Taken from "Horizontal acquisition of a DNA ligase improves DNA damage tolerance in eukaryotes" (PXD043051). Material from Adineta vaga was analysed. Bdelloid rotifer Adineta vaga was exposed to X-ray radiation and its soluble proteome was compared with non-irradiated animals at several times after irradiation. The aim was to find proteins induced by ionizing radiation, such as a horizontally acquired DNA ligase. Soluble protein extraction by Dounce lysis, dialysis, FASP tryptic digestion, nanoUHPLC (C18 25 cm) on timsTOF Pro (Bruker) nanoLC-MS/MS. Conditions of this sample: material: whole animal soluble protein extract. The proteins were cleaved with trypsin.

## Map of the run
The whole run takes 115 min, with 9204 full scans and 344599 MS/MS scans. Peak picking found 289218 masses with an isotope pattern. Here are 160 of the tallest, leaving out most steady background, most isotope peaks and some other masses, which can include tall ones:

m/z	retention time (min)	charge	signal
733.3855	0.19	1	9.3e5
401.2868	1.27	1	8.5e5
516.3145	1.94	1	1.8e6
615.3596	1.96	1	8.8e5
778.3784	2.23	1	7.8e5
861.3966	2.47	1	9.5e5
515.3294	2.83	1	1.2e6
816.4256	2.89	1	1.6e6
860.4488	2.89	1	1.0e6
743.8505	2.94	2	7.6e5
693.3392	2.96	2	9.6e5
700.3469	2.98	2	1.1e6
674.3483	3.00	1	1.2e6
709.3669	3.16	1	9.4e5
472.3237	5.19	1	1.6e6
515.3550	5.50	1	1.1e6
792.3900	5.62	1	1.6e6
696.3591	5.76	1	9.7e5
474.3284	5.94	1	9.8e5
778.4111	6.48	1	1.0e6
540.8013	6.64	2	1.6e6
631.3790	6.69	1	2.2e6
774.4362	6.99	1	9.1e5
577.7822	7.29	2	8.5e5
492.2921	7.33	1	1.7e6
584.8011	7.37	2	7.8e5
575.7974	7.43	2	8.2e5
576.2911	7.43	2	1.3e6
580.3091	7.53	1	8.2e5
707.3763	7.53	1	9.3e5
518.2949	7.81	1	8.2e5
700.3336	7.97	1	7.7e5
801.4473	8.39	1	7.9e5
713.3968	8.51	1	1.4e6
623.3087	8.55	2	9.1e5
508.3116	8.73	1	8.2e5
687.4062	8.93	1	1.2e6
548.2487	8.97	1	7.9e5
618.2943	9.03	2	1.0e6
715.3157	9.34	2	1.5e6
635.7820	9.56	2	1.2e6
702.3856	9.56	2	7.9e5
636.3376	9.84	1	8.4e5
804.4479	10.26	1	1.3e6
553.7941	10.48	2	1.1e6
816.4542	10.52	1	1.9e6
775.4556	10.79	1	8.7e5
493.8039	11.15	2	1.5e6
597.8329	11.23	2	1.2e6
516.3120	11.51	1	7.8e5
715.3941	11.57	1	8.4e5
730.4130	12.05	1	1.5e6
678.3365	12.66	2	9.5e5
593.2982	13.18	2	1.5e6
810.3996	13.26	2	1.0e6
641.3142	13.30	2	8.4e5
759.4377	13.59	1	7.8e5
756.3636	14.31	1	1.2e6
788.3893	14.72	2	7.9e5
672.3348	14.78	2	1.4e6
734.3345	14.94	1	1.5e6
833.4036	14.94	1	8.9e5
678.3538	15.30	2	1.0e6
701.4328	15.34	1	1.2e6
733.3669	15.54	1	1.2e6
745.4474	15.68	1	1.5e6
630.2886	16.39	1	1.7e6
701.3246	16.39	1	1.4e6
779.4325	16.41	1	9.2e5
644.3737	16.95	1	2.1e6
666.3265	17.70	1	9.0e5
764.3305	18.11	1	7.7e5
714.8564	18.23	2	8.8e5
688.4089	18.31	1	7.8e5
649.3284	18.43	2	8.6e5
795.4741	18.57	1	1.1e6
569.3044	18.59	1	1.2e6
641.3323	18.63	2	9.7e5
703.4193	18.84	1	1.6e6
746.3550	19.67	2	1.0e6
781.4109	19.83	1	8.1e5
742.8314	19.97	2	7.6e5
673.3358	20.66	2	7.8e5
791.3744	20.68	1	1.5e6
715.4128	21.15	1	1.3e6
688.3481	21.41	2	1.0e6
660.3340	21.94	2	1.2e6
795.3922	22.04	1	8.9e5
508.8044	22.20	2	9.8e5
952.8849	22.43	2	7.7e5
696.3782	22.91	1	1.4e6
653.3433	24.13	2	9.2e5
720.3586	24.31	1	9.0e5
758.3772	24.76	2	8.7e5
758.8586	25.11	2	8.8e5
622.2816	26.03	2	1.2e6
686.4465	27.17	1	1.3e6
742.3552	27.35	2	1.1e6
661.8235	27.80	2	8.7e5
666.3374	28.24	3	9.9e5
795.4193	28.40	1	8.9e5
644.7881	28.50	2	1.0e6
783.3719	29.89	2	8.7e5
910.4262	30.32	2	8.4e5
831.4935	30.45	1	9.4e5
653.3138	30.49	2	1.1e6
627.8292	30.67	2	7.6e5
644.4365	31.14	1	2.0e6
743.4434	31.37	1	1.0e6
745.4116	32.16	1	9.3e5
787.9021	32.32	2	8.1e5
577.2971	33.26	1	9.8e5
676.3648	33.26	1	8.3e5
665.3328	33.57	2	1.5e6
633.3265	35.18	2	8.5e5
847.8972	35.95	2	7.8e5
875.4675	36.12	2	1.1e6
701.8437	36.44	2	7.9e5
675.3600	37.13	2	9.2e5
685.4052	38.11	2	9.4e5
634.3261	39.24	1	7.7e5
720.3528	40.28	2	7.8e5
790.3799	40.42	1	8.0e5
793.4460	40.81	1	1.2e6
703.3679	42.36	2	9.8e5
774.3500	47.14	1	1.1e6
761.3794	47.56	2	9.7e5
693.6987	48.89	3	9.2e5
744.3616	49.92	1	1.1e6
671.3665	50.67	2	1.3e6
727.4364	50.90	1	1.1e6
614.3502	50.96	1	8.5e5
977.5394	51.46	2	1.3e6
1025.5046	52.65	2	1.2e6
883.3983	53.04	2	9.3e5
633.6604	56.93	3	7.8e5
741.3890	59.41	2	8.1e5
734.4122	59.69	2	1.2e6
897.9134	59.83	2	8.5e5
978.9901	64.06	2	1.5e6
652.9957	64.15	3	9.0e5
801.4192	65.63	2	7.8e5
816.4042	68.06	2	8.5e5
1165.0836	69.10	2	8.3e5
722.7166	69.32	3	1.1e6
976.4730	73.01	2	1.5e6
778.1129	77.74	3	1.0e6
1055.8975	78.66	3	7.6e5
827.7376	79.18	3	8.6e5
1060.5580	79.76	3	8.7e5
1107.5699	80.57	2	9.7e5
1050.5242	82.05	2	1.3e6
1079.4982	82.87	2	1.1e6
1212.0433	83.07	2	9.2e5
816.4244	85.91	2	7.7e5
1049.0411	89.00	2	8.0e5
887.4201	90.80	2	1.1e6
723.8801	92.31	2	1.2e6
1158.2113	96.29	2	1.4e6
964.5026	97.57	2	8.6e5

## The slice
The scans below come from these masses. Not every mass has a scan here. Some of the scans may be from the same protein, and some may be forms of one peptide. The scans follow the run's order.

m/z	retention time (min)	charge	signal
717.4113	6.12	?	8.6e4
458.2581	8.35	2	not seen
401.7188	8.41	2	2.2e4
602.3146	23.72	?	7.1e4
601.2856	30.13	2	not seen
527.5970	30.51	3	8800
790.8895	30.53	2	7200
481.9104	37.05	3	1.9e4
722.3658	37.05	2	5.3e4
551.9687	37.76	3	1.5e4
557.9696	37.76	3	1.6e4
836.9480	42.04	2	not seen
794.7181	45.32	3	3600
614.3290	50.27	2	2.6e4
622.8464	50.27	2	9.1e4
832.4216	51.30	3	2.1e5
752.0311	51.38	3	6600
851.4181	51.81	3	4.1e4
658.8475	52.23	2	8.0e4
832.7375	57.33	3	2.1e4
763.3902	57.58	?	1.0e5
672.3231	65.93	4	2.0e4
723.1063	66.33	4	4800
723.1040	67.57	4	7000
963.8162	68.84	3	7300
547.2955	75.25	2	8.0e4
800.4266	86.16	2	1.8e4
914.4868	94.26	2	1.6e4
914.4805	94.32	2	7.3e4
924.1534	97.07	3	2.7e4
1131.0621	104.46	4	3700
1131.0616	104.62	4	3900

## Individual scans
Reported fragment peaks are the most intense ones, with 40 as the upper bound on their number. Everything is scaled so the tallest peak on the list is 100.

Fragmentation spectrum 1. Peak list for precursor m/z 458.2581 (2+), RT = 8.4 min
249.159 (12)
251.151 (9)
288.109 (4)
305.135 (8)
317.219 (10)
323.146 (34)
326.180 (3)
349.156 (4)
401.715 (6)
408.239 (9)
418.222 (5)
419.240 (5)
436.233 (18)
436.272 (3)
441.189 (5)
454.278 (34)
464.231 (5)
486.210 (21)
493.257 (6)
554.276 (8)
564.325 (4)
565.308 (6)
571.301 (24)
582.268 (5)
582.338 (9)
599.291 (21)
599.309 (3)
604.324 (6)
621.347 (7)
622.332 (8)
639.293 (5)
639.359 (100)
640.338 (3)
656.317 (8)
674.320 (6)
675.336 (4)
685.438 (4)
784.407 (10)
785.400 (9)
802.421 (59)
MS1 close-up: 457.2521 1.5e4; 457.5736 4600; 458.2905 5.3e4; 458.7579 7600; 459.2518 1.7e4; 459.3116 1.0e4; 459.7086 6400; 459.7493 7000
Labelled peaks:
317.219,y3
454.278,y4
582.338,y5
639.359,y6
802.421,y7
401.715,y7 2+
599.291,b5
565.308,y5-NH3
622.332,y6-NH3
785.400,y7-NH3
582.268,b5-NH3
249.159,a2
571.301,a5
251.151,HL internal
323.146,GQH internal
436.233,GQHL internal
486.210,YGQH internal
Candidate peptides: {"LYGQHLGK": "near certain"}

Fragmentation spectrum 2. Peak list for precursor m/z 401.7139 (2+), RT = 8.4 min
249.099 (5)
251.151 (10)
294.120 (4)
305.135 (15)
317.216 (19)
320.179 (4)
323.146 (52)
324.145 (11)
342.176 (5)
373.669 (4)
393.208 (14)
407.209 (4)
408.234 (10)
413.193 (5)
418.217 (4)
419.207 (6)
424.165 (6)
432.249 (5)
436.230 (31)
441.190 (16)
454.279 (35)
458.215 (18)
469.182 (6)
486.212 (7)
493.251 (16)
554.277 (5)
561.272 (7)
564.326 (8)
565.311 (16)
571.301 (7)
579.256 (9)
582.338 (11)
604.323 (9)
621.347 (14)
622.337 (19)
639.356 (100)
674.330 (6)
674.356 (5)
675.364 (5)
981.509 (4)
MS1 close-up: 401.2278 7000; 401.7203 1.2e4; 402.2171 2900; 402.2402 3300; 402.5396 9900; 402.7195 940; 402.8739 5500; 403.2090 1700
Relative to scan 1, this peptide measures about 113.09 Da lighter. Recurring here: scan 1's y3, y4, y5 and y6. Shifted by that mass: that scan's b5 to 486.212 (b4 here).
Labelled peaks:
317.216,y3
454.279,y4
582.338,y5
639.356,y6
320.179,y6 2+
486.212,b4
565.311,y5-NH3
622.337,y6-NH3
469.182,b4-NH3
458.215,a4
393.208,p-NH3 2+
251.151,HL internal
323.146,GQH internal
436.230,GQHL internal
Candidate peptides: {"YGQHLGK": "near certain"}

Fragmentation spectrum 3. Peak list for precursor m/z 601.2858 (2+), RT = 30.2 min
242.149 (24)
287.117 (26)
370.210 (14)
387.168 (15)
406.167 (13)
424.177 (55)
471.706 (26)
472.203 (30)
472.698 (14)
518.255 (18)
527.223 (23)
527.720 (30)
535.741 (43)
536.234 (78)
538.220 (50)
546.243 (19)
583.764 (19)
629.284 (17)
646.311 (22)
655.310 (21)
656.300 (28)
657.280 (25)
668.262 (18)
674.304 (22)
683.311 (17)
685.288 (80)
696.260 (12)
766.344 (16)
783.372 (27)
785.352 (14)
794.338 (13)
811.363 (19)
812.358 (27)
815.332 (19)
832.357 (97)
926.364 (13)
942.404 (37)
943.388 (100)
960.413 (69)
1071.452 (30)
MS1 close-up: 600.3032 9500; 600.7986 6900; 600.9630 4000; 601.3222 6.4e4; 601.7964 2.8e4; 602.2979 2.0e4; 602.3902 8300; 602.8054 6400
Labelled peaks:
287.117,y2
424.177,y3
538.220,y4
685.288,y5
832.357,y6
960.413,y7
242.149,b2
370.210,b3
406.167,y3-H2O
668.262,y5-NH3
815.332,y6-NH3
943.388,y7-NH3
472.203,y7-NH3 2+
1071.452,y8-NH3
536.234,y8-NH3 2+
546.243,FFNH internal
Candidate peptides: {"LQQFFNHHM": "near certain"}

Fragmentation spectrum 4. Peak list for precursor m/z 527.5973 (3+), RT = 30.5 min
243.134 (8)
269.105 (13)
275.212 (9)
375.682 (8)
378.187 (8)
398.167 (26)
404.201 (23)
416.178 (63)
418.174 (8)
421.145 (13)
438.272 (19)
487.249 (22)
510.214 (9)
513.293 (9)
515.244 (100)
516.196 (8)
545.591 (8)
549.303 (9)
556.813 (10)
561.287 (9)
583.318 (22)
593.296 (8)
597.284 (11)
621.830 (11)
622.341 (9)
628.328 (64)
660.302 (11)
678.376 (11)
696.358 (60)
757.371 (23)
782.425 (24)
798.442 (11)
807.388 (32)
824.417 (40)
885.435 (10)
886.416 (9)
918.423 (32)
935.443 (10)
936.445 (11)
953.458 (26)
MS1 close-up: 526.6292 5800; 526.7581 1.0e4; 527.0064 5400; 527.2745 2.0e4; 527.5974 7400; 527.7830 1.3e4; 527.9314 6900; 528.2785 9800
Labelled peaks:
275.212,y2
438.272,y3
696.358,y5
824.417,y6
953.458,y7
269.105,b2
416.178,b3
515.244,b4
628.328,b5
757.371,b6
885.435,b7
549.303,y4-H2O
807.388,y6-NH3
404.201,y6-NH3 2+
935.443,y7-H2O
398.167,b3-H2O
487.249,a4
243.134,LE internal
378.187,MFV internal
516.196,EQEE internal
936.445,y7-H2O 13C
Candidate peptides: {"HMFVLEQEEYKK": "near certain"}

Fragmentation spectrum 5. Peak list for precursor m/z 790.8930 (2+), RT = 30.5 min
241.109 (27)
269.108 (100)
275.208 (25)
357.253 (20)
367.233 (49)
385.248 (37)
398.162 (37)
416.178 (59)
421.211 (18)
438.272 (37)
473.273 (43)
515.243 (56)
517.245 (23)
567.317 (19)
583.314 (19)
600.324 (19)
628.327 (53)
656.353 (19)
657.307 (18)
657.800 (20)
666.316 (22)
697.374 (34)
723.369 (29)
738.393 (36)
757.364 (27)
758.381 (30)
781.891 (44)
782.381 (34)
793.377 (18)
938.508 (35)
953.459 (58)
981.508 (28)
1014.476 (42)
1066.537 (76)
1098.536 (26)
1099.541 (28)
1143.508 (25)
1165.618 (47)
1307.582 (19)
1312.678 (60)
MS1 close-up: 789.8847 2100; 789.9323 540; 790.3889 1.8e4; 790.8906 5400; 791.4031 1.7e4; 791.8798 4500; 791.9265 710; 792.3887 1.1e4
Same neutral mass as scan 4, in a different charge state and at about the same time. The peaks in common include scan 4's b2, b3, b4, b5, b6, y2, y3 and y7.
Labelled peaks:
275.208,y2
438.272,y3
567.317,y4
953.459,y7
1066.537,y8
1165.618,y9
583.314,y9 2+
1312.678,y10
269.108,b2
416.178,b3
515.243,b4
628.327,b5
757.364,b6
1014.476,b8
1143.508,b9
398.162,b3-H2O
241.109,a2
781.891,p-H2O 2+
782.381,p-NH3 2+
421.211,EYK internal
Candidate peptides: {"HMFVLEQEEYKK": "near certain"}

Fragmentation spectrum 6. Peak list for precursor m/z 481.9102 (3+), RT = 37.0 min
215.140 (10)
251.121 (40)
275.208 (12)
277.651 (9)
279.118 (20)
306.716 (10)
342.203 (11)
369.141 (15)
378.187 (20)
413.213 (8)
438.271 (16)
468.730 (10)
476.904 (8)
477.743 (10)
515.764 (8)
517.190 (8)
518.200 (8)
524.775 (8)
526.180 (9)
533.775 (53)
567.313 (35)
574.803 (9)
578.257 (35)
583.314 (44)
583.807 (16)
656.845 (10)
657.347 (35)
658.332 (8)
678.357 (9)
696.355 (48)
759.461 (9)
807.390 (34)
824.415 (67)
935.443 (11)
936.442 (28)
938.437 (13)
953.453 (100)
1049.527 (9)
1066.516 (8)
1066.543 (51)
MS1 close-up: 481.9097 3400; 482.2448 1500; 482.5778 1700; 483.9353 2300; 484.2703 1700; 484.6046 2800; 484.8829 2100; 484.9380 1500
Against scan 4, the neutral mass is about 137.06 Da lighter. Recurring here: scan 4's y2, y3, y5, y6 and y7. Moved by the same mass: that scan's b3 to 279.118 (b2 here), b4 to 378.187 (b3 here).
Labelled peaks:
275.208,y2
438.271,y3
567.313,y4
696.355,y5
824.415,y6
953.453,y7
1066.543,y8
533.775,y8 2+
583.314,y9 2+
656.845,y10 2+
279.118,b2
378.187,b3
678.357,y5-H2O
807.390,y6-NH3
935.443,y7-H2O
936.442,y7-NH3
1049.527,y8-NH3
524.775,y8-H2O 2+
574.803,y9-NH3 2+
251.121,a2
342.203,VLE internal
Candidate peptides: {"MFVLEQEEYKK": "near certain"}

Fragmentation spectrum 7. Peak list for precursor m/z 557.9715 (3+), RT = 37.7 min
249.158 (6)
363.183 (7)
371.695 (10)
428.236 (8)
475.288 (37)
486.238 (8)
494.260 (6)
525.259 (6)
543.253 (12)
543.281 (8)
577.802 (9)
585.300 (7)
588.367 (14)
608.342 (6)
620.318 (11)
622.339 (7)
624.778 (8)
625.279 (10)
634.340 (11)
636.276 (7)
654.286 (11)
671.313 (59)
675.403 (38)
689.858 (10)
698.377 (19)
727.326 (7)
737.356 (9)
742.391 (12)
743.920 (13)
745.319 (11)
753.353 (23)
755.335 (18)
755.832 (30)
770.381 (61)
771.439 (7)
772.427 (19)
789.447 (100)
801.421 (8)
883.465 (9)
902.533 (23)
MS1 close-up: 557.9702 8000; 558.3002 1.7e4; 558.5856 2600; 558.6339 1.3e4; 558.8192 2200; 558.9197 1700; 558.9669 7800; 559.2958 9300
Labelled peaks:
475.288,y5
588.367,y6
675.403,y7
789.447,y8
902.533,y9
743.920,y14 2+
543.253,b5
671.313,b6
770.381,b7
883.465,b8
771.439,y8-H2O
772.427,y8-NH3
654.286,b6-NH3
753.353,b7-NH3
742.391,a7
Candidate peptides: {"GQNKDQVINSIGALSK": "toss-up", "GQNKDQVLNSIGALSK": "toss-up"}

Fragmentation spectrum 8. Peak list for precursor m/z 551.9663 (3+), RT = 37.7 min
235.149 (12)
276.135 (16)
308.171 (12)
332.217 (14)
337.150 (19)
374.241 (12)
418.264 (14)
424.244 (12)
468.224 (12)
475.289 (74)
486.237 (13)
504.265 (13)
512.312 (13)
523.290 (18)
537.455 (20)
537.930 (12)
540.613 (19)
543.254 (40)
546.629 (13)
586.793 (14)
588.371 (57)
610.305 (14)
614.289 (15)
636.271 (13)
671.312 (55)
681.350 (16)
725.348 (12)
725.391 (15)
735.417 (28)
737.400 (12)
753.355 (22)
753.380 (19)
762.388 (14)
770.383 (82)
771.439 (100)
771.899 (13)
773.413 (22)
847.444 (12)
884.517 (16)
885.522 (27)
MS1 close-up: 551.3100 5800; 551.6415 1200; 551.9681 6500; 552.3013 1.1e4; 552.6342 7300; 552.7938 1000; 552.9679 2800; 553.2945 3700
Labelled peaks:
418.264,y4
475.289,y5
588.371,y6
771.439,y8
884.517,y9
543.254,b5
671.312,b6
770.383,b7
753.355,b7-NH3
610.305,b12-NH3 2+
Candidate peptides: {"GQNKDQVINS[-18.0106]IGALSK": "long shot", "GQNKDQVLNS[-18.0106]IGALSK": "long shot"}

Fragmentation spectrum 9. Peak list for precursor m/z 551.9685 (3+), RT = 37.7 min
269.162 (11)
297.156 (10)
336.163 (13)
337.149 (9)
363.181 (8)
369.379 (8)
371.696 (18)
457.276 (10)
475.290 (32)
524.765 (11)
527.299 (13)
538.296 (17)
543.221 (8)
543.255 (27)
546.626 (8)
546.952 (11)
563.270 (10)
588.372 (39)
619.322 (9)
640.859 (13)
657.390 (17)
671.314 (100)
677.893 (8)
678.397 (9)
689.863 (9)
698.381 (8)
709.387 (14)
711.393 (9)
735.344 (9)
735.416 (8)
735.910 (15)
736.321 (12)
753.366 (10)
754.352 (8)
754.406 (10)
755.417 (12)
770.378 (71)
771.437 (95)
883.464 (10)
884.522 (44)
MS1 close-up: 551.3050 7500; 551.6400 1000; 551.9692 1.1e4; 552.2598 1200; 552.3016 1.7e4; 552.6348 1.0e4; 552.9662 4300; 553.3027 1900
Labelled peaks:
475.290,y5
588.372,y6
657.390,y7
771.437,y8
884.522,y9
677.893,y13 2+
543.255,b5
671.314,b6
336.163,b6 2+
770.378,b7
883.464,b8
754.406,b15 2+
457.276,y5-H2O
753.366,b7-NH3
524.765,b10-H2O 2+
297.156,INS[-18.0106] internal
678.397,y13 2+ 13C
Candidate peptides: {"GQNKDQVINS[-18.0106]IGALSK": "toss-up", "GQNKDQVLNS[-18.0106]IGALSK": "toss-up"}

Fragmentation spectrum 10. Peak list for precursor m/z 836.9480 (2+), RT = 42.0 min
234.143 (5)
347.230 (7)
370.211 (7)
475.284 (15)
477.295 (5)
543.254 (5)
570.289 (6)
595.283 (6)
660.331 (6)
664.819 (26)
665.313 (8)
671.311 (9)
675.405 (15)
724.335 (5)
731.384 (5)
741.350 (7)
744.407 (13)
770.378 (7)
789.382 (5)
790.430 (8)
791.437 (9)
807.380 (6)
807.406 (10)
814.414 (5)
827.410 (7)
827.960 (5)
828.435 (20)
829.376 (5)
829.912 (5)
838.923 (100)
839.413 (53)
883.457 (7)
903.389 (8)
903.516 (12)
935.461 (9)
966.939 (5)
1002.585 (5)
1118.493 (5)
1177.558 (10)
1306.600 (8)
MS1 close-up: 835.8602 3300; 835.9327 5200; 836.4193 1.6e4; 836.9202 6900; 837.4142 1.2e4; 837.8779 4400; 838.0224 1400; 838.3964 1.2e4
Labelled peaks:
234.143,y2
347.230,y3
475.284,y5
675.405,y7
790.430,y8
903.516,y9
1002.585,y10
744.407,y14 2+
543.254,b5
671.311,b6
770.378,b7
883.457,b8
828.435,p-NH3 2+
Candidate peptides: {"GQNKDQVIN[+0.9840]SIGALSK": "toss-up", "GQNKDQVLN[+0.9840]SIGALSK": "toss-up"}

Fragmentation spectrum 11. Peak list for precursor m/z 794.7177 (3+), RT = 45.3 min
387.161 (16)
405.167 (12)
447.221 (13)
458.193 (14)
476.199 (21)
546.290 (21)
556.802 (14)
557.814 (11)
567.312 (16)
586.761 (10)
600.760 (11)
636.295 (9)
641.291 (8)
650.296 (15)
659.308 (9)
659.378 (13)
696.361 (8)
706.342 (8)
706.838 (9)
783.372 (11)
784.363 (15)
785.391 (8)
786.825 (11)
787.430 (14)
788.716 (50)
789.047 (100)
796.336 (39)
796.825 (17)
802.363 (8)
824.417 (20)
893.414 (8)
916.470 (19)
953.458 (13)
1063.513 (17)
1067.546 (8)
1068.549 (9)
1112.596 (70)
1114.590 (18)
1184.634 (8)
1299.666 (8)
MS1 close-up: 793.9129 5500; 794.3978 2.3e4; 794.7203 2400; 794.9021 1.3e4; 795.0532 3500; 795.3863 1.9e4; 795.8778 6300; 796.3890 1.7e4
Relative to scan 4, the neutral mass is about 801.36 Da heavier. Shared peaks include scan 4's y5, y6 and y7.
Labelled peaks:
567.312,y4
696.361,y5
824.417,y6
953.458,y7
1063.513,y16 2+
802.363,b6
600.760,b9-NH3 2+
650.296,b10-NH3 2+
706.342,b11-H2O 2+
706.838,b11-NH3 2+
788.716,p-H2O 3+
789.047,p-NH3 3+
Candidate peptides: {"QQFFNHHMFVLEQEEYKK": "very likely"}

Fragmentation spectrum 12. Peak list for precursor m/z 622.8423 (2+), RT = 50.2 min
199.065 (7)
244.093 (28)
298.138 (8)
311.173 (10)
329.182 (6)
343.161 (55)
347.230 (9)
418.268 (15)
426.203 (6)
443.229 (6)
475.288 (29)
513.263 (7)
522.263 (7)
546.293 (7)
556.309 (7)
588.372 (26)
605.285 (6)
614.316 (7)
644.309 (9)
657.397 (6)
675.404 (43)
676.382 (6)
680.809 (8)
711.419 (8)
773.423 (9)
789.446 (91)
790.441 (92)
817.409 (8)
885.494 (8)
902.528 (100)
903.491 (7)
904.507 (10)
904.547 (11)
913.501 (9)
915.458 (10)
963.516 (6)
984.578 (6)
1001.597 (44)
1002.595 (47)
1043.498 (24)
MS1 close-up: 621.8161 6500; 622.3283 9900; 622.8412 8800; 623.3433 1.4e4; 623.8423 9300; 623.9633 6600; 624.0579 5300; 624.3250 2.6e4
Labelled peaks:
347.230,y3
418.268,y4
475.288,y5
588.372,y6
675.404,y7
789.446,y8
902.528,y9
1001.597,y10
244.093,b2
343.161,b3
657.397,y7-H2O
984.578,y10-NH3
329.182,SIGA internal
1002.595,y10 13C
Candidate peptides: {"DQVINSIGALSK": "toss-up", "DQVLNSIGALSK": "toss-up"}

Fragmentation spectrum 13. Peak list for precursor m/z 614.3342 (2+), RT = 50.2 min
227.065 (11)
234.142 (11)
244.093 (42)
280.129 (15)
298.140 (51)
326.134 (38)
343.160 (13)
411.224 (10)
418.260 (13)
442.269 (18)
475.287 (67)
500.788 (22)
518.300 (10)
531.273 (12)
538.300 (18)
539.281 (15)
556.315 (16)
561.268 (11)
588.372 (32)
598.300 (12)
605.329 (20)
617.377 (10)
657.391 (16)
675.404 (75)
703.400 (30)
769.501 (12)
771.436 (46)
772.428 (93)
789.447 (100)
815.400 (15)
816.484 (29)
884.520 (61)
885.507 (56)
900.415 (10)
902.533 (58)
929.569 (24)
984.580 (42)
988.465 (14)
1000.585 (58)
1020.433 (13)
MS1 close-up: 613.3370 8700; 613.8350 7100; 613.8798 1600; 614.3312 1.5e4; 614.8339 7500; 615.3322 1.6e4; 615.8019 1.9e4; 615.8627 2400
Labelled peaks: -
Candidate peptides: no confident match

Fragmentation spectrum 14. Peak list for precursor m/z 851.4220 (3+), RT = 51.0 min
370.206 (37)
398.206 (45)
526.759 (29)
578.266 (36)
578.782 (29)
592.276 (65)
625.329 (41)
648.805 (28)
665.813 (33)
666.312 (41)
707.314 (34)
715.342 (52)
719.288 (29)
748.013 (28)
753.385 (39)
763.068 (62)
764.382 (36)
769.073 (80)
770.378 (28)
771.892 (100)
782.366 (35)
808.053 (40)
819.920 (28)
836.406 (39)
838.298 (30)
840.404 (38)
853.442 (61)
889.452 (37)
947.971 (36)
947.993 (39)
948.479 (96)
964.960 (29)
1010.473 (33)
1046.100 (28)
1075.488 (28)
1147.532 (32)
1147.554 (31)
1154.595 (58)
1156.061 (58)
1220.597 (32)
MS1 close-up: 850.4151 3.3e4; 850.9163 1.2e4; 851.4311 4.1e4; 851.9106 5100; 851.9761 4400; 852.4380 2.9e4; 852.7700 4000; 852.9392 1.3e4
Labelled peaks:
753.385,y5
1010.473,y7
1156.061,y17 2+
370.206,b3
526.759,b8 2+
592.276,b9 2+
665.813,b10 2+
715.342,b11 2+
771.892,b12 2+
836.406,b13 2+
964.960,b15 2+
1147.532,y17-NH3 2+
666.312,b10 2+ 13C
Candidate peptides: {"LQQFFNHHMFVLEQEEYK[+57.0215]K": "toss-up", "LQQFFNHHMFVLEQEEYKK[+57.0215]": "long shot"}

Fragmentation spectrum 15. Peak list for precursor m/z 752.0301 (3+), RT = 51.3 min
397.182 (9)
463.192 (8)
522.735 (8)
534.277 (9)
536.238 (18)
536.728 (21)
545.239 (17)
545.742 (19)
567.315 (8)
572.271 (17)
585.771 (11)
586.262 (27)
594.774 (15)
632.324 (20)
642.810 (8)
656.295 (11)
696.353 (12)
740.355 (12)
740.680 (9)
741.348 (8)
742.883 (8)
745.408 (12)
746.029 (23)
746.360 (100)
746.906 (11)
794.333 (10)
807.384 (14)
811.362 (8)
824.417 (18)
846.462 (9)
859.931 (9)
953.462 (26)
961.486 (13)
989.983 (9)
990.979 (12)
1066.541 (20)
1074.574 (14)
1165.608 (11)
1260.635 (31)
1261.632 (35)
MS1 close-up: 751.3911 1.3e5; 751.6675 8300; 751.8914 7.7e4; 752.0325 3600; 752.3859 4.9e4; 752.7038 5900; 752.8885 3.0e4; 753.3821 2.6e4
Against scan 11, this peptide measures about 128.06 Da lighter. Shared peaks include that scan's y4, y5, y6 and y7.
Labelled peaks:
567.315,y4
696.353,y5
824.417,y6
953.462,y7
1066.541,y8
1165.608,y9
989.983,y15 2+
811.362,b6
545.239,b8 2+
594.774,b9 2+
807.384,y6-NH3
656.295,b5-H2O
794.333,b6-NH3
397.182,b6-H2O 2+
463.192,b7-NH3 2+
536.238,b8-H2O 2+
536.728,b8-NH3 2+
585.771,b9-H2O 2+
586.262,b9-NH3 2+
642.810,b10-NH3 2+
746.029,p-H2O 3+
746.360,p-NH3 3+
545.742,b8 2+ 13C
Candidate peptides: {"QFFNHHMFVLEQEEYKK": "near certain"}

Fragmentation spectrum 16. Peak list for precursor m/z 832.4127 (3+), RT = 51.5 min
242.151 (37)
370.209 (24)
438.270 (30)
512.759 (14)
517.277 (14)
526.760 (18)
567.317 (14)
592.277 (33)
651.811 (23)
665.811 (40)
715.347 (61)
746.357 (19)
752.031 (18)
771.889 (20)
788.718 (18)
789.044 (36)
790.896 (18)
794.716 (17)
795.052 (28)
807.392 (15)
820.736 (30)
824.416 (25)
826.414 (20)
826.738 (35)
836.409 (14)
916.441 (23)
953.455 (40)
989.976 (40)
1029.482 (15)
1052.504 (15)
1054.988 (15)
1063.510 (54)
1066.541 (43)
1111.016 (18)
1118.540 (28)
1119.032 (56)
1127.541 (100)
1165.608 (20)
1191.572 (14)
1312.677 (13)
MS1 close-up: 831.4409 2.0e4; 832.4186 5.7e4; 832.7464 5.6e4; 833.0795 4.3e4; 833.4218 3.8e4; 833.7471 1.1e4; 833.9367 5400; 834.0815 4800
Against scan 11, the neutral mass is about 113.08 Da heavier. The peaks in common include scan 11's y4, y6, y7 and y16 2+.
Labelled peaks:
438.270,y3
567.317,y4
824.416,y6
953.455,y7
1066.541,y8
1165.608,y9
1312.677,y10
790.896,y12 2+
916.441,y14 2+
989.976,y15 2+
1063.510,y16 2+
1127.541,y17 2+
752.031,y17 3+
1191.572,y18 2+
794.716,y18 3+
242.151,b2
370.209,b3
517.277,b4
1052.504,b8
526.760,b8 2+
592.277,b9 2+
665.811,b10 2+
715.347,b11 2+
771.889,b12 2+
836.409,b13 2+
1029.482,b16 2+
1111.016,b17 2+
807.392,y6-NH3
1054.988,y16-NH3 2+
1118.540,y17-H2O 2+
1119.032,y17-NH3 2+
826.414,p-H2O 3+
826.738,p-NH3 3+
795.052,y18 3+ 13C
Candidate peptides: {"LQQFFNHHMFVLEQEEYKK": "near certain"}

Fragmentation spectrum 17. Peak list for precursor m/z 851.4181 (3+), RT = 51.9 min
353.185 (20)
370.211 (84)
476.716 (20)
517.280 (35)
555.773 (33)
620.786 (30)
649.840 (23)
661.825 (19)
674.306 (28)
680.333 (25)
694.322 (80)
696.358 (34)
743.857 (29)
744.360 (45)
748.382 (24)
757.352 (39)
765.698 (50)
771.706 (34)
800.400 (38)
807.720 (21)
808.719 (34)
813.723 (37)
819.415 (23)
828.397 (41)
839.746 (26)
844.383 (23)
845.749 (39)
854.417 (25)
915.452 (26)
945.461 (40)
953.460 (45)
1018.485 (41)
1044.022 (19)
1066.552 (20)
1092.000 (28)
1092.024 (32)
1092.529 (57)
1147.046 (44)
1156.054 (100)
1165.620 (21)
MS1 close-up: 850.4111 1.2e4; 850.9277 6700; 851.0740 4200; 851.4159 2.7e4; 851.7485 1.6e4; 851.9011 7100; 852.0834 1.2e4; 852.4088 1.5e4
Against scan 16, the neutral mass is about 57.02 Da heavier. Recurring here: scan 16's b3, b4, y7, y8 and y9. Shifted by that mass, divided by the ion's charge: scan 16's b9 2+ to 620.786, b10 2+ to 694.322, b11 2+ to 743.857, b12 2+ to 800.400, y12 2+ to 819.415.
Labelled peaks:
696.358,y5
953.460,y7
1066.552,y8
1165.620,y9
819.415,y12 2+
1018.485,y15 2+
1092.024,y16 2+
1156.054,y17 2+
813.723,y18 3+
370.211,b3
517.280,b4
915.452,b7
620.786,b9 2+
694.322,b10 2+
743.857,b11 2+
800.400,b12 2+
1147.046,y17-H2O 2+
353.185,b3-NH3
845.749,p-NH3 3+
744.360,b11 2+ 13C
1092.529,y16 2+ 13C
Candidate peptides: {"LQQFFNHH[+57.0215]MFVLEQEEYKK": "toss-up", "LQQFFNHHM[+57.0215]FVLEQEEYKK": "long shot"}

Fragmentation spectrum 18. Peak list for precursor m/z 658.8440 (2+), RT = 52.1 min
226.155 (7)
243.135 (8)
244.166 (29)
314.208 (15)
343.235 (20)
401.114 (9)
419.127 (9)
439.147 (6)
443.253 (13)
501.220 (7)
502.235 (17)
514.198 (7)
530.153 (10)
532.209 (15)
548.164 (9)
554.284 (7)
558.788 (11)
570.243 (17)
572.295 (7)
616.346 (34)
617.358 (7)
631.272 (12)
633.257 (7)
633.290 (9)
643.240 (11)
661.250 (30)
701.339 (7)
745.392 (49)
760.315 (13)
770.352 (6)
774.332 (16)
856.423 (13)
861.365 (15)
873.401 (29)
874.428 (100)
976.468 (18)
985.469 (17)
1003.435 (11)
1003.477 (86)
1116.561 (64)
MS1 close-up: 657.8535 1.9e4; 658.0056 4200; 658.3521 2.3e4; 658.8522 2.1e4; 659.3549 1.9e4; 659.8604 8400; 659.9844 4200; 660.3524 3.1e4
Labelled peaks:
244.166,y2
343.235,y3
616.346,y5
745.392,y6
874.428,y7
1003.477,y8
502.235,y8 2+
1116.561,y9
558.788,y9 2+
314.208,b3
443.253,b4
572.295,b5
701.339,b6
861.365,b7
226.155,y2-H2O
856.423,y7-H2O
985.469,y8-H2O
554.284,b5-H2O
243.135,LE internal
501.220,LEEE internal
532.209,EEC[+57.0215]I internal
548.164,EEEC[+57.0215] internal
Candidate peptides: {"SILEEEC[+57.0215]IVPK": "near certain"}

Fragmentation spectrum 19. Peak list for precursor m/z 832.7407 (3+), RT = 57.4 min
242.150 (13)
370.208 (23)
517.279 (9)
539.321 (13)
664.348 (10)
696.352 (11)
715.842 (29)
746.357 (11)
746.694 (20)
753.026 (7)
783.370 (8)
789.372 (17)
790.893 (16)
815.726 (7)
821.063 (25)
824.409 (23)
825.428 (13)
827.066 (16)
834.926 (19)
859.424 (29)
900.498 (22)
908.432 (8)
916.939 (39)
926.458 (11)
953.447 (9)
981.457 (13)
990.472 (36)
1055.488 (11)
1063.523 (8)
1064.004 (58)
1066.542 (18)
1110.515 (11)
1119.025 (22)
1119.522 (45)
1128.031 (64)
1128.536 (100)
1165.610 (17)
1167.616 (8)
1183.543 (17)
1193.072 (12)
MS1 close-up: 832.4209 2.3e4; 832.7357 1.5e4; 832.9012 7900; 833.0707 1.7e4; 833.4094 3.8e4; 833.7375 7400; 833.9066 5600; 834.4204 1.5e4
Compared with scan 16, this peptide measures about 0.98 Da heavier. Recurring here: that scan's b2, b3, b4, y6, y7, y8, y9 and y12 2+. Moved by the same mass, divided by the ion's charge: that scan's b11 2+ to 715.842, y14 2+ to 916.939, y15 2+ to 990.472, y16 2+ to 1064.004, y17 2+ to 1128.031.
Labelled peaks:
696.352,y5
824.409,y6
953.447,y7
1066.542,y8
1165.610,y9
790.893,y12 2+
859.424,y13 2+
916.939,y14 2+
990.472,y15 2+
1064.004,y16 2+
1128.031,y17 2+
242.150,b2
370.208,b3
517.279,b4
664.348,b5
715.842,b11 2+
908.432,y14-NH3 2+
981.457,y15-H2O 2+
1055.488,y16-NH3 2+
1119.025,y17-H2O 2+
1119.522,y17-NH3 2+
1183.543,y18-NH3 2+
827.066,p-NH3 3+
1128.536,y17 2+ 13C
Candidate peptides: {"LQQFFN[+0.9840]HHMFVLEQEEYKK": "near certain"}

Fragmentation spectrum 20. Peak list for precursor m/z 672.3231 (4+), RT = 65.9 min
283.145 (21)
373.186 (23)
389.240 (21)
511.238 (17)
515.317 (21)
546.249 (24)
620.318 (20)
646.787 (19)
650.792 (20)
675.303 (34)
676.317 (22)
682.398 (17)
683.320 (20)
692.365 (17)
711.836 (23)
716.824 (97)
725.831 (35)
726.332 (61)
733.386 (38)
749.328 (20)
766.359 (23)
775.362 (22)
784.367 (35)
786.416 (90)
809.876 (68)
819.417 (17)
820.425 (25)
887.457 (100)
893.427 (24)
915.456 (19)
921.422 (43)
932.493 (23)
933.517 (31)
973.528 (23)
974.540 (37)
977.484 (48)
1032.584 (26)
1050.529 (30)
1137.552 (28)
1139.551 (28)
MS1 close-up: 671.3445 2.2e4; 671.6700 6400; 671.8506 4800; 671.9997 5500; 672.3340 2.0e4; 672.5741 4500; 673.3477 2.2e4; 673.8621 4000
Labelled peaks:
389.240,y3
733.386,y6
887.457,y8
1050.529,y9
1137.552,y10
1139.551,y20 2+
784.367,b7
921.422,b8
646.787,b11 2+
675.303,b12 2+
725.831,b13 2+
775.362,b14 2+
546.249,b15 3+
786.416,y7-H2O
766.359,b7-H2O
716.824,b13-H2O 2+
809.876,b15-H2O 2+
893.427,a8
726.332,b13 2+ 13C
Candidate peptides: {"AEAHFDIHHYAGTVSYT[-18.0106]ATGWLEK": "long shot", "AEAHFDIHHYAGTVSYTAT[-18.0106]GWLEK": "long shot"}

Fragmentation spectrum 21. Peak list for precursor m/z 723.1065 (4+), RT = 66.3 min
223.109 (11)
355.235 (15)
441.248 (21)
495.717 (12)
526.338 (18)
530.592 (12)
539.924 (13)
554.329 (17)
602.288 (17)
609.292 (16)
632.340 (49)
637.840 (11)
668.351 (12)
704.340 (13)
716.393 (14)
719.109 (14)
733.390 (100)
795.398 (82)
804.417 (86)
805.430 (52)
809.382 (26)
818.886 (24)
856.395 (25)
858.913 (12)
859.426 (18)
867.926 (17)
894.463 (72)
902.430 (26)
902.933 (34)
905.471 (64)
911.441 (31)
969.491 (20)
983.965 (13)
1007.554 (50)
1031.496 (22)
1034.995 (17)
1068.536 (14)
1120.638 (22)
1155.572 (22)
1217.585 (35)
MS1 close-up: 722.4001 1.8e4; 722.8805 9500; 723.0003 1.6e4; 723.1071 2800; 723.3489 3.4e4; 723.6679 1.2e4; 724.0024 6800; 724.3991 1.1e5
Labelled peaks:
632.340,y5
733.390,y6
804.417,y7
905.471,y8
1068.536,y9
1155.572,y10
856.395,b8
969.491,b9
867.926,b16 2+
911.441,b17 2+
809.382,b15-H2O 2+
858.913,b16-H2O 2+
902.430,b17-H2O 2+
902.933,b17-NH3 2+
983.965,b18-H2O 2+
1034.995,b19-NH3 2+
Candidate peptides: {"GKAEAHFDIHHYAGTVSYTATGWLEK": "very likely"}

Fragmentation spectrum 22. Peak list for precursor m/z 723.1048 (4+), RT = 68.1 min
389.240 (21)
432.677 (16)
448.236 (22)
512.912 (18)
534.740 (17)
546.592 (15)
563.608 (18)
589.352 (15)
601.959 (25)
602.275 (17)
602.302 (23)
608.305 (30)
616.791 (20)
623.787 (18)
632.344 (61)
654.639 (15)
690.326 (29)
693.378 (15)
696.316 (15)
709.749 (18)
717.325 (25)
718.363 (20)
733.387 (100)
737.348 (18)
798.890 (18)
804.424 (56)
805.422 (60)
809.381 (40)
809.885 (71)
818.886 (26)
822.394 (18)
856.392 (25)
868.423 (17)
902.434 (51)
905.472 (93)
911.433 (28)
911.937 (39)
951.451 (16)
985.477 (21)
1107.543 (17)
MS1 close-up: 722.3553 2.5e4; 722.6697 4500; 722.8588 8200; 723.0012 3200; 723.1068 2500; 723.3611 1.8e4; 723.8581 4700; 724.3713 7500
The same precursor as scan 21, but 2 min later. Recurring here: that scan's b8, b17 2+, y5, y6, y7 and y8.
Labelled peaks:
389.240,y3
632.344,y5
733.387,y6
804.424,y7
905.472,y8
856.392,b8
911.433,b17 2+
809.381,b15-H2O 2+
902.434,b17-H2O 2+
809.885,b15-H2O 2+ 13C
911.937,b17 2+ 13C
Candidate peptides: {"GKAEAHFDIHHYAGTVSYTATGWLEK": "very likely"}

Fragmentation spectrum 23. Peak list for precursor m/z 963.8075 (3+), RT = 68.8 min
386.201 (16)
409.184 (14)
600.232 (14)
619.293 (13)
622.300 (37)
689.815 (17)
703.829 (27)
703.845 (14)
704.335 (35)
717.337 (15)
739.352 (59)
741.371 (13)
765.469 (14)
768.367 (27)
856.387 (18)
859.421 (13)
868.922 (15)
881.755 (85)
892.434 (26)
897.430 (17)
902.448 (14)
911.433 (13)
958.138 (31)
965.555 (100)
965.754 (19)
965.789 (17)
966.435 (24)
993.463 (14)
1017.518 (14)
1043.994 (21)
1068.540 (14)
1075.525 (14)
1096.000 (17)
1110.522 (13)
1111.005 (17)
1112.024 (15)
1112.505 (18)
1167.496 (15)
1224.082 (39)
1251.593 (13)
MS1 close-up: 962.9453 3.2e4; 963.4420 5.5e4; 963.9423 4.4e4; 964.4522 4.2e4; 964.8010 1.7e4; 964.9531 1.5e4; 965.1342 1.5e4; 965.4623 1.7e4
The same neutral mass as scan 21, at another charge, but 3 min later. The peaks in common include scan 21's b8, b17 2+ and y9.
Labelled peaks:
1068.540,y9
892.434,y16 2+
1017.518,y18 2+
386.201,b4
741.371,b7
856.387,b8
622.300,b11 2+
703.829,b12 2+
739.352,b13 2+
911.433,b17 2+
859.421,b16-NH3 2+
902.448,b17-H2O 2+
958.138,p-NH3 3+
409.184,AEAH internal
704.335,b12 2+ 13C
Candidate peptides: {"GKAEAHFDIHHYAGTVSYTATGWLEK": "very likely"}

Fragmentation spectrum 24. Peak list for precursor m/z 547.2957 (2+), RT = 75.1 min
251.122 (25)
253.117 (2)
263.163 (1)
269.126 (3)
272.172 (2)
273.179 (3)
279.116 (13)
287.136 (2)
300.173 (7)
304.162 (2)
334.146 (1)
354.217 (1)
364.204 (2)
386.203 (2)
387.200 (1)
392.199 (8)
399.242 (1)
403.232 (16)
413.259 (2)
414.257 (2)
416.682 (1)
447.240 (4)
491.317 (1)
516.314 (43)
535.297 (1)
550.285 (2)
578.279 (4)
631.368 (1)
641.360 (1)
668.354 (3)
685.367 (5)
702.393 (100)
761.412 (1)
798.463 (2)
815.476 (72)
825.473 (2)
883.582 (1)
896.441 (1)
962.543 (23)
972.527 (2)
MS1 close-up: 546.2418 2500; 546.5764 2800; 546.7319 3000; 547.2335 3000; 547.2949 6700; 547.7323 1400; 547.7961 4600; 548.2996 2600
Labelled peaks:
304.162,y2
403.232,y3
516.314,y4
702.393,y5
815.476,y6
962.543,y7
279.116,b2
392.199,b3
578.279,b4
287.136,y2-NH3
386.203,y3-NH3
685.367,y5-NH3
251.122,a2
364.204,a3
550.285,a4
300.173,IW internal
399.242,WLV internal
447.240,FIW internal
Candidate peptides: {"MFIWLVER": "near certain"}

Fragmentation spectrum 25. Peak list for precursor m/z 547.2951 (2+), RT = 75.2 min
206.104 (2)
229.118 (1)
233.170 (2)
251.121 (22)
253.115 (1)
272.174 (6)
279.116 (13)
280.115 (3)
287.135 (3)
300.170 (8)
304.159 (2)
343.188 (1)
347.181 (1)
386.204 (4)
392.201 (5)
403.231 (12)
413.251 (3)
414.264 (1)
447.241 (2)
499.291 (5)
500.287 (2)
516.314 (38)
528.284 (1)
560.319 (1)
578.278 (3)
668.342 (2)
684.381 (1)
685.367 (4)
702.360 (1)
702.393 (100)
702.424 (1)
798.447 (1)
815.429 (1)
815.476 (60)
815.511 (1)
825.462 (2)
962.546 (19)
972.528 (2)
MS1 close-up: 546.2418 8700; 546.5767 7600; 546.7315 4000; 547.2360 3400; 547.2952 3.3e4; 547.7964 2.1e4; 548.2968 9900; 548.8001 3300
Same precursor as scan 24 and at about the same time. Recurring here: scan 24's b3, b4, y2, y3, y4, y5, y6 and y7.
Labelled peaks:
304.159,y2
403.231,y3
516.314,y4
702.393,y5
815.476,y6
962.546,y7
279.116,b2
392.201,b3
578.278,b4
287.135,y2-NH3
386.204,y3-NH3
499.291,y4-NH3
684.381,y5-H2O
685.367,y5-NH3
343.188,y5-NH3 2+
798.447,y6-NH3
251.121,a2
229.118,VE internal
272.174,IW-CO internal
300.170,IW internal
413.251,IWL internal
447.241,FIW internal
528.284,WLVE internal
560.319,FIWL internal
Candidate peptides: {"MFIWLVER": "near certain"}

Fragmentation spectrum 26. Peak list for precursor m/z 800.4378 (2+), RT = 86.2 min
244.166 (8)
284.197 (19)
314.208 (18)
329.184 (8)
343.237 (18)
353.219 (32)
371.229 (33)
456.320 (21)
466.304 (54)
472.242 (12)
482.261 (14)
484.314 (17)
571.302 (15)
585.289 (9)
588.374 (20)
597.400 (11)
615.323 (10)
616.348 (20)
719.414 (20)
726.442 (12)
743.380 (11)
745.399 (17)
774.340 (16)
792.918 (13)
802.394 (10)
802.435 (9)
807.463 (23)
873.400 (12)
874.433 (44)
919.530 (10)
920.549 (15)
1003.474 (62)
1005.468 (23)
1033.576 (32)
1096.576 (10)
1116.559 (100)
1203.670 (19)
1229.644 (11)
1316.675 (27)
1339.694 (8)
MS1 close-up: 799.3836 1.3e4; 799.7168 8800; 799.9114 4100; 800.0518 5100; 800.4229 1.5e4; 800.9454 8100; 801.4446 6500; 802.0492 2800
Compared with scan 18, this peptide measures about 283.19 Da heavier. The peaks in common include scan 18's y2, y3, y5, y6, y7, y8 and y9. Shifted by that mass: scan 18's b3 to 597.400 (b6 here), b4 to 726.442 (b7 here).
Labelled peaks:
244.166,y2
343.237,y3
456.320,y4
616.348,y5
745.399,y6
874.433,y7
1003.474,y8
1116.559,y9
1229.644,y10
615.323,y10 2+
1316.675,y11
284.197,b3
371.229,b4
484.314,b5
597.400,b6
726.442,b7
353.219,b4-H2O
466.304,b5-H2O
314.208,ILS internal
Candidate peptides: {"GILSILEEEC[+57.0215]IVPK": "near certain"}

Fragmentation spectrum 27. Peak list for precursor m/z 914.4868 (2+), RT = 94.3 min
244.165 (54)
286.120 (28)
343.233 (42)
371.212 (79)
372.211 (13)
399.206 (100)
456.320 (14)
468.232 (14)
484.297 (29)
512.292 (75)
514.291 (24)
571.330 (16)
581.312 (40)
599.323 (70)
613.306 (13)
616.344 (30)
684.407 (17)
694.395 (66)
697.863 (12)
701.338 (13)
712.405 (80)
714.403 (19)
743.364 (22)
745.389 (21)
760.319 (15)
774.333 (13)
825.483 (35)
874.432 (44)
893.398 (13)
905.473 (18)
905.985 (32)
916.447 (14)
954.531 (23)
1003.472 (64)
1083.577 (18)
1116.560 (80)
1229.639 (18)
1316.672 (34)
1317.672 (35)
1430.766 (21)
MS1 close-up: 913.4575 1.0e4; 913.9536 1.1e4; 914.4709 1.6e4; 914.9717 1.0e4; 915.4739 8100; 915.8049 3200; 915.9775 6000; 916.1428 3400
Against scan 26, the neutral mass is about 228.10 Da heavier. The peaks in common include that scan's y4, y5, y6, y7, y8, y9, y10 and y11. Shifted by that mass: that scan's b3 to 512.292 (b5 here), b4 to 599.323 (b6 here), b5 to 712.405 (b7 here), b6 to 825.483 (b8 here), b7 to 954.531 (b9 here).
Labelled peaks:
244.165,y2
343.233,y3
456.320,y4
616.344,y5
745.389,y6
874.432,y7
1003.472,y8
1116.560,y9
1229.639,y10
1316.672,y11
286.120,b3
399.206,b4
512.292,b5
599.323,b6
712.405,b7
825.483,b8
954.531,b9
1083.577,b10
581.312,b6-H2O
694.395,b7-H2O
371.212,a4
484.297,a5
571.330,a6
684.407,a7
905.473,p-H2O 2+
1317.672,y11 13C
Candidate peptides: {"PMGILSILEEEC[+57.0215]IVPK": "near certain"}

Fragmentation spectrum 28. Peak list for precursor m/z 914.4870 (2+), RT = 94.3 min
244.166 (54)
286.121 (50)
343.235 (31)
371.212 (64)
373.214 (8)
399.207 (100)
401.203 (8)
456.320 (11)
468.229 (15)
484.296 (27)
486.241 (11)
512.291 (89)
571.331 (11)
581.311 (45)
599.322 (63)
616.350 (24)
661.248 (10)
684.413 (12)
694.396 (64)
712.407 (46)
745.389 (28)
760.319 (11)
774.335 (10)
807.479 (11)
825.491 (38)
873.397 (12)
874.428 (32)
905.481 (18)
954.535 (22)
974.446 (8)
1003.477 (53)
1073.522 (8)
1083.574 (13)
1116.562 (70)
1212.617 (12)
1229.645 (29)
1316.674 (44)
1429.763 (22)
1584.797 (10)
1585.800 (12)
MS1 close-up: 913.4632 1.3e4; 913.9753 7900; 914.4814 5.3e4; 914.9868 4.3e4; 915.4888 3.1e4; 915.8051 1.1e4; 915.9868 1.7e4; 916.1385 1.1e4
The same precursor as scan 27 and at about the same time. Recurring here: scan 27's y4, y5, y6, y7, y8, y9, y10 and y11.
Labelled peaks:
244.166,y2
343.235,y3
456.320,y4
616.350,y5
745.389,y6
874.428,y7
1003.477,y8
1116.562,y9
1229.645,y10
1316.674,y11
1429.763,y12
286.121,b3
399.207,b4
512.291,b5
599.322,b6
712.407,b7
825.491,b8
954.535,b9
1083.574,b10
1212.617,b11
1584.797,b14
581.311,b6-H2O
694.396,b7-H2O
807.479,b8-H2O
371.212,a4
484.296,a5
571.331,a6
684.413,a7
905.481,p-H2O 2+
1585.800,b14 13C
Candidate peptides: {"PMGILSILEEEC[+57.0215]IVPK": "near certain"}

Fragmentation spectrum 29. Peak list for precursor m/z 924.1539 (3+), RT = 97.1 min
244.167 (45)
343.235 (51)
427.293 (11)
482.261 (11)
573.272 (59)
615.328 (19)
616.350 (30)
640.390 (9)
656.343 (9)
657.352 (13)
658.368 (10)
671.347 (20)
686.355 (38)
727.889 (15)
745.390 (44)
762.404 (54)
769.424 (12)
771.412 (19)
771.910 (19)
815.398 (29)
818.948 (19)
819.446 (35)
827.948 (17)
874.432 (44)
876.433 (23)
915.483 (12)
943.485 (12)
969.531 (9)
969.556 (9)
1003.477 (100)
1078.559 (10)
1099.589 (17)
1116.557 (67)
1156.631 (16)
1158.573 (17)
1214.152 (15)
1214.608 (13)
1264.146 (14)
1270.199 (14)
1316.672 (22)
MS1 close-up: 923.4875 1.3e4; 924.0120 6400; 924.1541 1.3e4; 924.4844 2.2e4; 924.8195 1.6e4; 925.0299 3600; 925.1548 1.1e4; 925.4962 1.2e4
Labelled peaks:
244.167,y2
343.235,y3
616.350,y5
745.390,y6
874.432,y7
1003.477,y8
1116.557,y9
615.328,y10 2+
1316.672,y11
1099.589,y19 2+
1270.199,y22 2+
573.272,b5
686.355,b6
815.398,b7
943.485,b8
671.347,b12 2+
727.889,b13 2+
771.412,b14 2+
827.948,b15 2+
1214.608,b21 2+
1264.146,b22 2+
969.531,y17-H2O 2+
762.404,b14-H2O 2+
818.948,b15-H2O 2+
819.446,b15-NH3 2+
427.293,ILSI internal
771.910,b14 2+ 13C
Candidate peptides: {"AC[+57.0215]LDLIEKPMGILSILEEEC[+57.0215]IVPK": "toss-up", "AC[+57.0215]IDLIEKPMGILSILEEEC[+57.0215]IVPK": "toss-up"}

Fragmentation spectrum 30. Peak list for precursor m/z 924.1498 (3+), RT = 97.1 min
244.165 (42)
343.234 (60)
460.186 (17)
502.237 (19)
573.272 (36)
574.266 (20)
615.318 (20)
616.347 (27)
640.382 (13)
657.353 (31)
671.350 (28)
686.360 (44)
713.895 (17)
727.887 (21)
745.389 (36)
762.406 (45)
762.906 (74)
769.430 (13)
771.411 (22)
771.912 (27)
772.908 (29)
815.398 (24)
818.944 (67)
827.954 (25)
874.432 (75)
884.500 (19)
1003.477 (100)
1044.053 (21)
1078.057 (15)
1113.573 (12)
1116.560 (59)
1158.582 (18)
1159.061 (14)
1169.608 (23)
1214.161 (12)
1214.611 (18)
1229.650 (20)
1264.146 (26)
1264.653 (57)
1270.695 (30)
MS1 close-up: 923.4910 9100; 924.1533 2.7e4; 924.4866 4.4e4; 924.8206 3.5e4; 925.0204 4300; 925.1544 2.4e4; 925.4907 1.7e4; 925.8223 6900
Labelled peaks:
244.165,y2
343.234,y3
616.347,y5
745.389,y6
874.432,y7
1003.477,y8
502.237,y8 2+
1116.560,y9
1229.650,y10
615.318,y10 2+
460.186,b4
573.272,b5
686.360,b6
815.398,b7
671.350,b12 2+
727.887,b13 2+
771.411,b14 2+
827.954,b15 2+
884.500,b16 2+
1078.057,b19 2+
1214.611,b21 2+
1264.146,b22 2+
762.406,b14-H2O 2+
762.906,b14-NH3 2+
818.944,b15-H2O 2+
771.912,b14 2+ 13C
1264.653,b22 2+ 13C
Candidate peptides: {"AC[+57.0215]LDLIEKPMGILSILEEEC[+57.0215]IVPK": "toss-up", "AC[+57.0215]IDLIEKPMGILSILEEEC[+57.0215]IVPK": "toss-up"}

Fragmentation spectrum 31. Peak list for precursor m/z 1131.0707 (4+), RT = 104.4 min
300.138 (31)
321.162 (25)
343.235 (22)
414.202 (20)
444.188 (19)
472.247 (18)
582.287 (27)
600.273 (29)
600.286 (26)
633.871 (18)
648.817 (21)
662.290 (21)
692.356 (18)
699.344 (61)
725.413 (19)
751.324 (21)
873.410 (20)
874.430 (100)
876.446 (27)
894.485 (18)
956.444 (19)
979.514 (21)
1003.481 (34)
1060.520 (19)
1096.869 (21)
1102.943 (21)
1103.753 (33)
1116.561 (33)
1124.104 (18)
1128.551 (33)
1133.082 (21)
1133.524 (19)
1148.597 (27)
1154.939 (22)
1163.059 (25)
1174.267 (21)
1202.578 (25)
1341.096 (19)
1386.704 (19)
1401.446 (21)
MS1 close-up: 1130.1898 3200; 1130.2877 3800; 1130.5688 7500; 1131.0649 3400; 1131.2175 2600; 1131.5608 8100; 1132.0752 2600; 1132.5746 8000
Relative to scan 28, this peptide measures about 2693.29 Da heavier. Shared peaks include that scan's y3, y7, y8 and y9.
Labelled peaks:
343.235,y3
874.430,y7
1003.481,y8
1116.561,y9
414.202,b4
600.273,b5
699.344,b6
1060.520,b9
Candidate peptides: {"EGINWVFVDFGMDLQAC[+57.0215]LDLIEKPMGILSILEEEC[+57.0215]IVPK": "toss-up"}

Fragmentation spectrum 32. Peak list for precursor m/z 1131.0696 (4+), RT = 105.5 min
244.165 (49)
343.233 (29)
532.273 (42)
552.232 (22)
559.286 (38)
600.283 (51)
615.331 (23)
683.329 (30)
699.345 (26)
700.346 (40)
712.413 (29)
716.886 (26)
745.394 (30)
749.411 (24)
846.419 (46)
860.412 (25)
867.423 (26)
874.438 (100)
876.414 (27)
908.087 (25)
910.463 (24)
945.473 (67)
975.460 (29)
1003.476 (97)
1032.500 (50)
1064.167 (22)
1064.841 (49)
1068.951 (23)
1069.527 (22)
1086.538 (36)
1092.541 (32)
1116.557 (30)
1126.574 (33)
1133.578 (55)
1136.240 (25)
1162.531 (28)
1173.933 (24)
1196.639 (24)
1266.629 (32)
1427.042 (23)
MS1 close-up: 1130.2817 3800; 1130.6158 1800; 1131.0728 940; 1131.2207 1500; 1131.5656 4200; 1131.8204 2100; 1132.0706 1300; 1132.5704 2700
Compared with scan 28, this peptide measures about 2693.29 Da heavier. The peaks in common include that scan's y2, y3, y6, y7, y8 and y9.
Labelled peaks:
244.165,y2
343.233,y3
745.394,y6
874.438,y7
1003.476,y8
1116.557,y9
615.331,y10 2+
1086.538,y28 3+
600.283,b5
699.345,b6
846.419,b7
945.473,b8
1126.574,p-H2O 4+
Candidate peptides: {"EGINWVFVDFGMDLQAC[+57.0215]LDLIEKPMGILSILEEEC[+57.0215]IVPK": "very likely"}

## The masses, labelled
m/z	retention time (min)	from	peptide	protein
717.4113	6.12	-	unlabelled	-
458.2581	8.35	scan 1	LYGQHLGK	Myosin heavy chain (A0A814KYG7)
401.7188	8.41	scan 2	YGQHLGK	Myosin heavy chain (A0A814KYG7)
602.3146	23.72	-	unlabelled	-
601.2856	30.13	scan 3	LQQFFNHHM	Myosin heavy chain (A0A814KYG7)
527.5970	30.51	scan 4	HMFVLEQEEYKK	Myosin heavy chain (A0A814KYG7)
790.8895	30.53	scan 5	HMFVLEQEEYKK	Myosin heavy chain (A0A814KYG7)
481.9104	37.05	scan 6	MFVLEQEEYKK	Myosin heavy chain (A0A814KYG7)
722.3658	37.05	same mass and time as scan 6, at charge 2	MFVLEQEEYKK	Myosin heavy chain (A0A814KYG7)
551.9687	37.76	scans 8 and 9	GQNKDQVINS[-18.0106]IGALSK (I or L uncertain)	Myosin heavy chain (A0A814KYG7)
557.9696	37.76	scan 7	GQNKDQVINSIGALSK (I or L uncertain)	Myosin heavy chain (A0A814KYG7)
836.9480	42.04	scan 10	GQNKDQVIN[+0.9840]SIGALSK (I or L uncertain)	Myosin heavy chain (A0A814KYG7)
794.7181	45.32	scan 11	QQFFNHHMFVLEQEEYKK	Myosin heavy chain (A0A814KYG7)
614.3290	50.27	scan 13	unlabelled	-
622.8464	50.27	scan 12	DQVINSIGALSK (I or L uncertain)	Myosin heavy chain (A0A814KYG7)
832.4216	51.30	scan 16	LQQFFNHHMFVLEQEEYKK	Myosin heavy chain (A0A814KYG7)
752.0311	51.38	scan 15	QFFNHHMFVLEQEEYKK	Myosin heavy chain (A0A814KYG7)
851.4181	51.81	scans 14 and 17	LQQFFNHHMFVLEQEEYK[+57.0215]K (uncertain)	Myosin heavy chain (A0A814KYG7), if the peptide is right
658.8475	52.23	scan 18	SILEEEC[+57.0215]IVPK	Myosin heavy chain (A0A814KYG7)
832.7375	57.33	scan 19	LQQFFN[+0.9840]HHMFVLEQEEYKK	Myosin heavy chain (A0A814KYG7)
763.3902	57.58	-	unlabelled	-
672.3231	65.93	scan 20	AEAHFDIHHYAGTVSYT[-18.0106]ATGWLEK (only a guess)	Myosin heavy chain (A0A814KYG7), if the peptide is right
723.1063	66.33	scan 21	GKAEAHFDIHHYAGTVSYTATGWLEK	Myosin heavy chain (A0A814KYG7)
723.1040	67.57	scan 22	GKAEAHFDIHHYAGTVSYTATGWLEK	Myosin heavy chain (A0A814KYG7)
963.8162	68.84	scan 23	GKAEAHFDIHHYAGTVSYTATGWLEK	Myosin heavy chain (A0A814KYG7)
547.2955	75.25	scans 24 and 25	MFIWLVER	Myosin heavy chain (A0A814KYG7)
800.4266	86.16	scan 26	GILSILEEEC[+57.0215]IVPK	Myosin heavy chain (A0A814KYG7)
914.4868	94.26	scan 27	PMGILSILEEEC[+57.0215]IVPK	Myosin heavy chain (A0A814KYG7)
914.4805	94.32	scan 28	PMGILSILEEEC[+57.0215]IVPK	Myosin heavy chain (A0A814KYG7)
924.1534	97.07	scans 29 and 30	AC[+57.0215]LDLIEKPMGILSILEEEC[+57.0215]IVPK (I or L uncertain)	Myosin heavy chain (A0A814KYG7)
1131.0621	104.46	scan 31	EGINWVFVDFGMDLQAC[+57.0215]LDLIEKPMGILSILEEEC[+57.0215]IVPK (uncertain)	Myosin heavy chain (A0A814KYG7), if the peptide is right
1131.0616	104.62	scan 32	EGINWVFVDFGMDLQAC[+57.0215]LDLIEKPMGILSILEEEC[+57.0215]IVPK	Myosin heavy chain (A0A814KYG7)

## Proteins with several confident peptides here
- Scans 1, 2, 3, 4, 5, 6, 7, 9, 10, 11, 12, 15, 16, 18, 19, 21, 22, 23, 24, 25, 26, 27, 28, 29, 30 and 32: 17 peptides of Myosin heavy chain (EDS130_LOCUS17796, A0A814KYG7, Adineta ricciae). These scans cover residues 421-436, 442-449, 492-549, 559-566 and 578-603 of its 2309 residues. Scans 8, 14, 17, 20 and 31 may belong here too.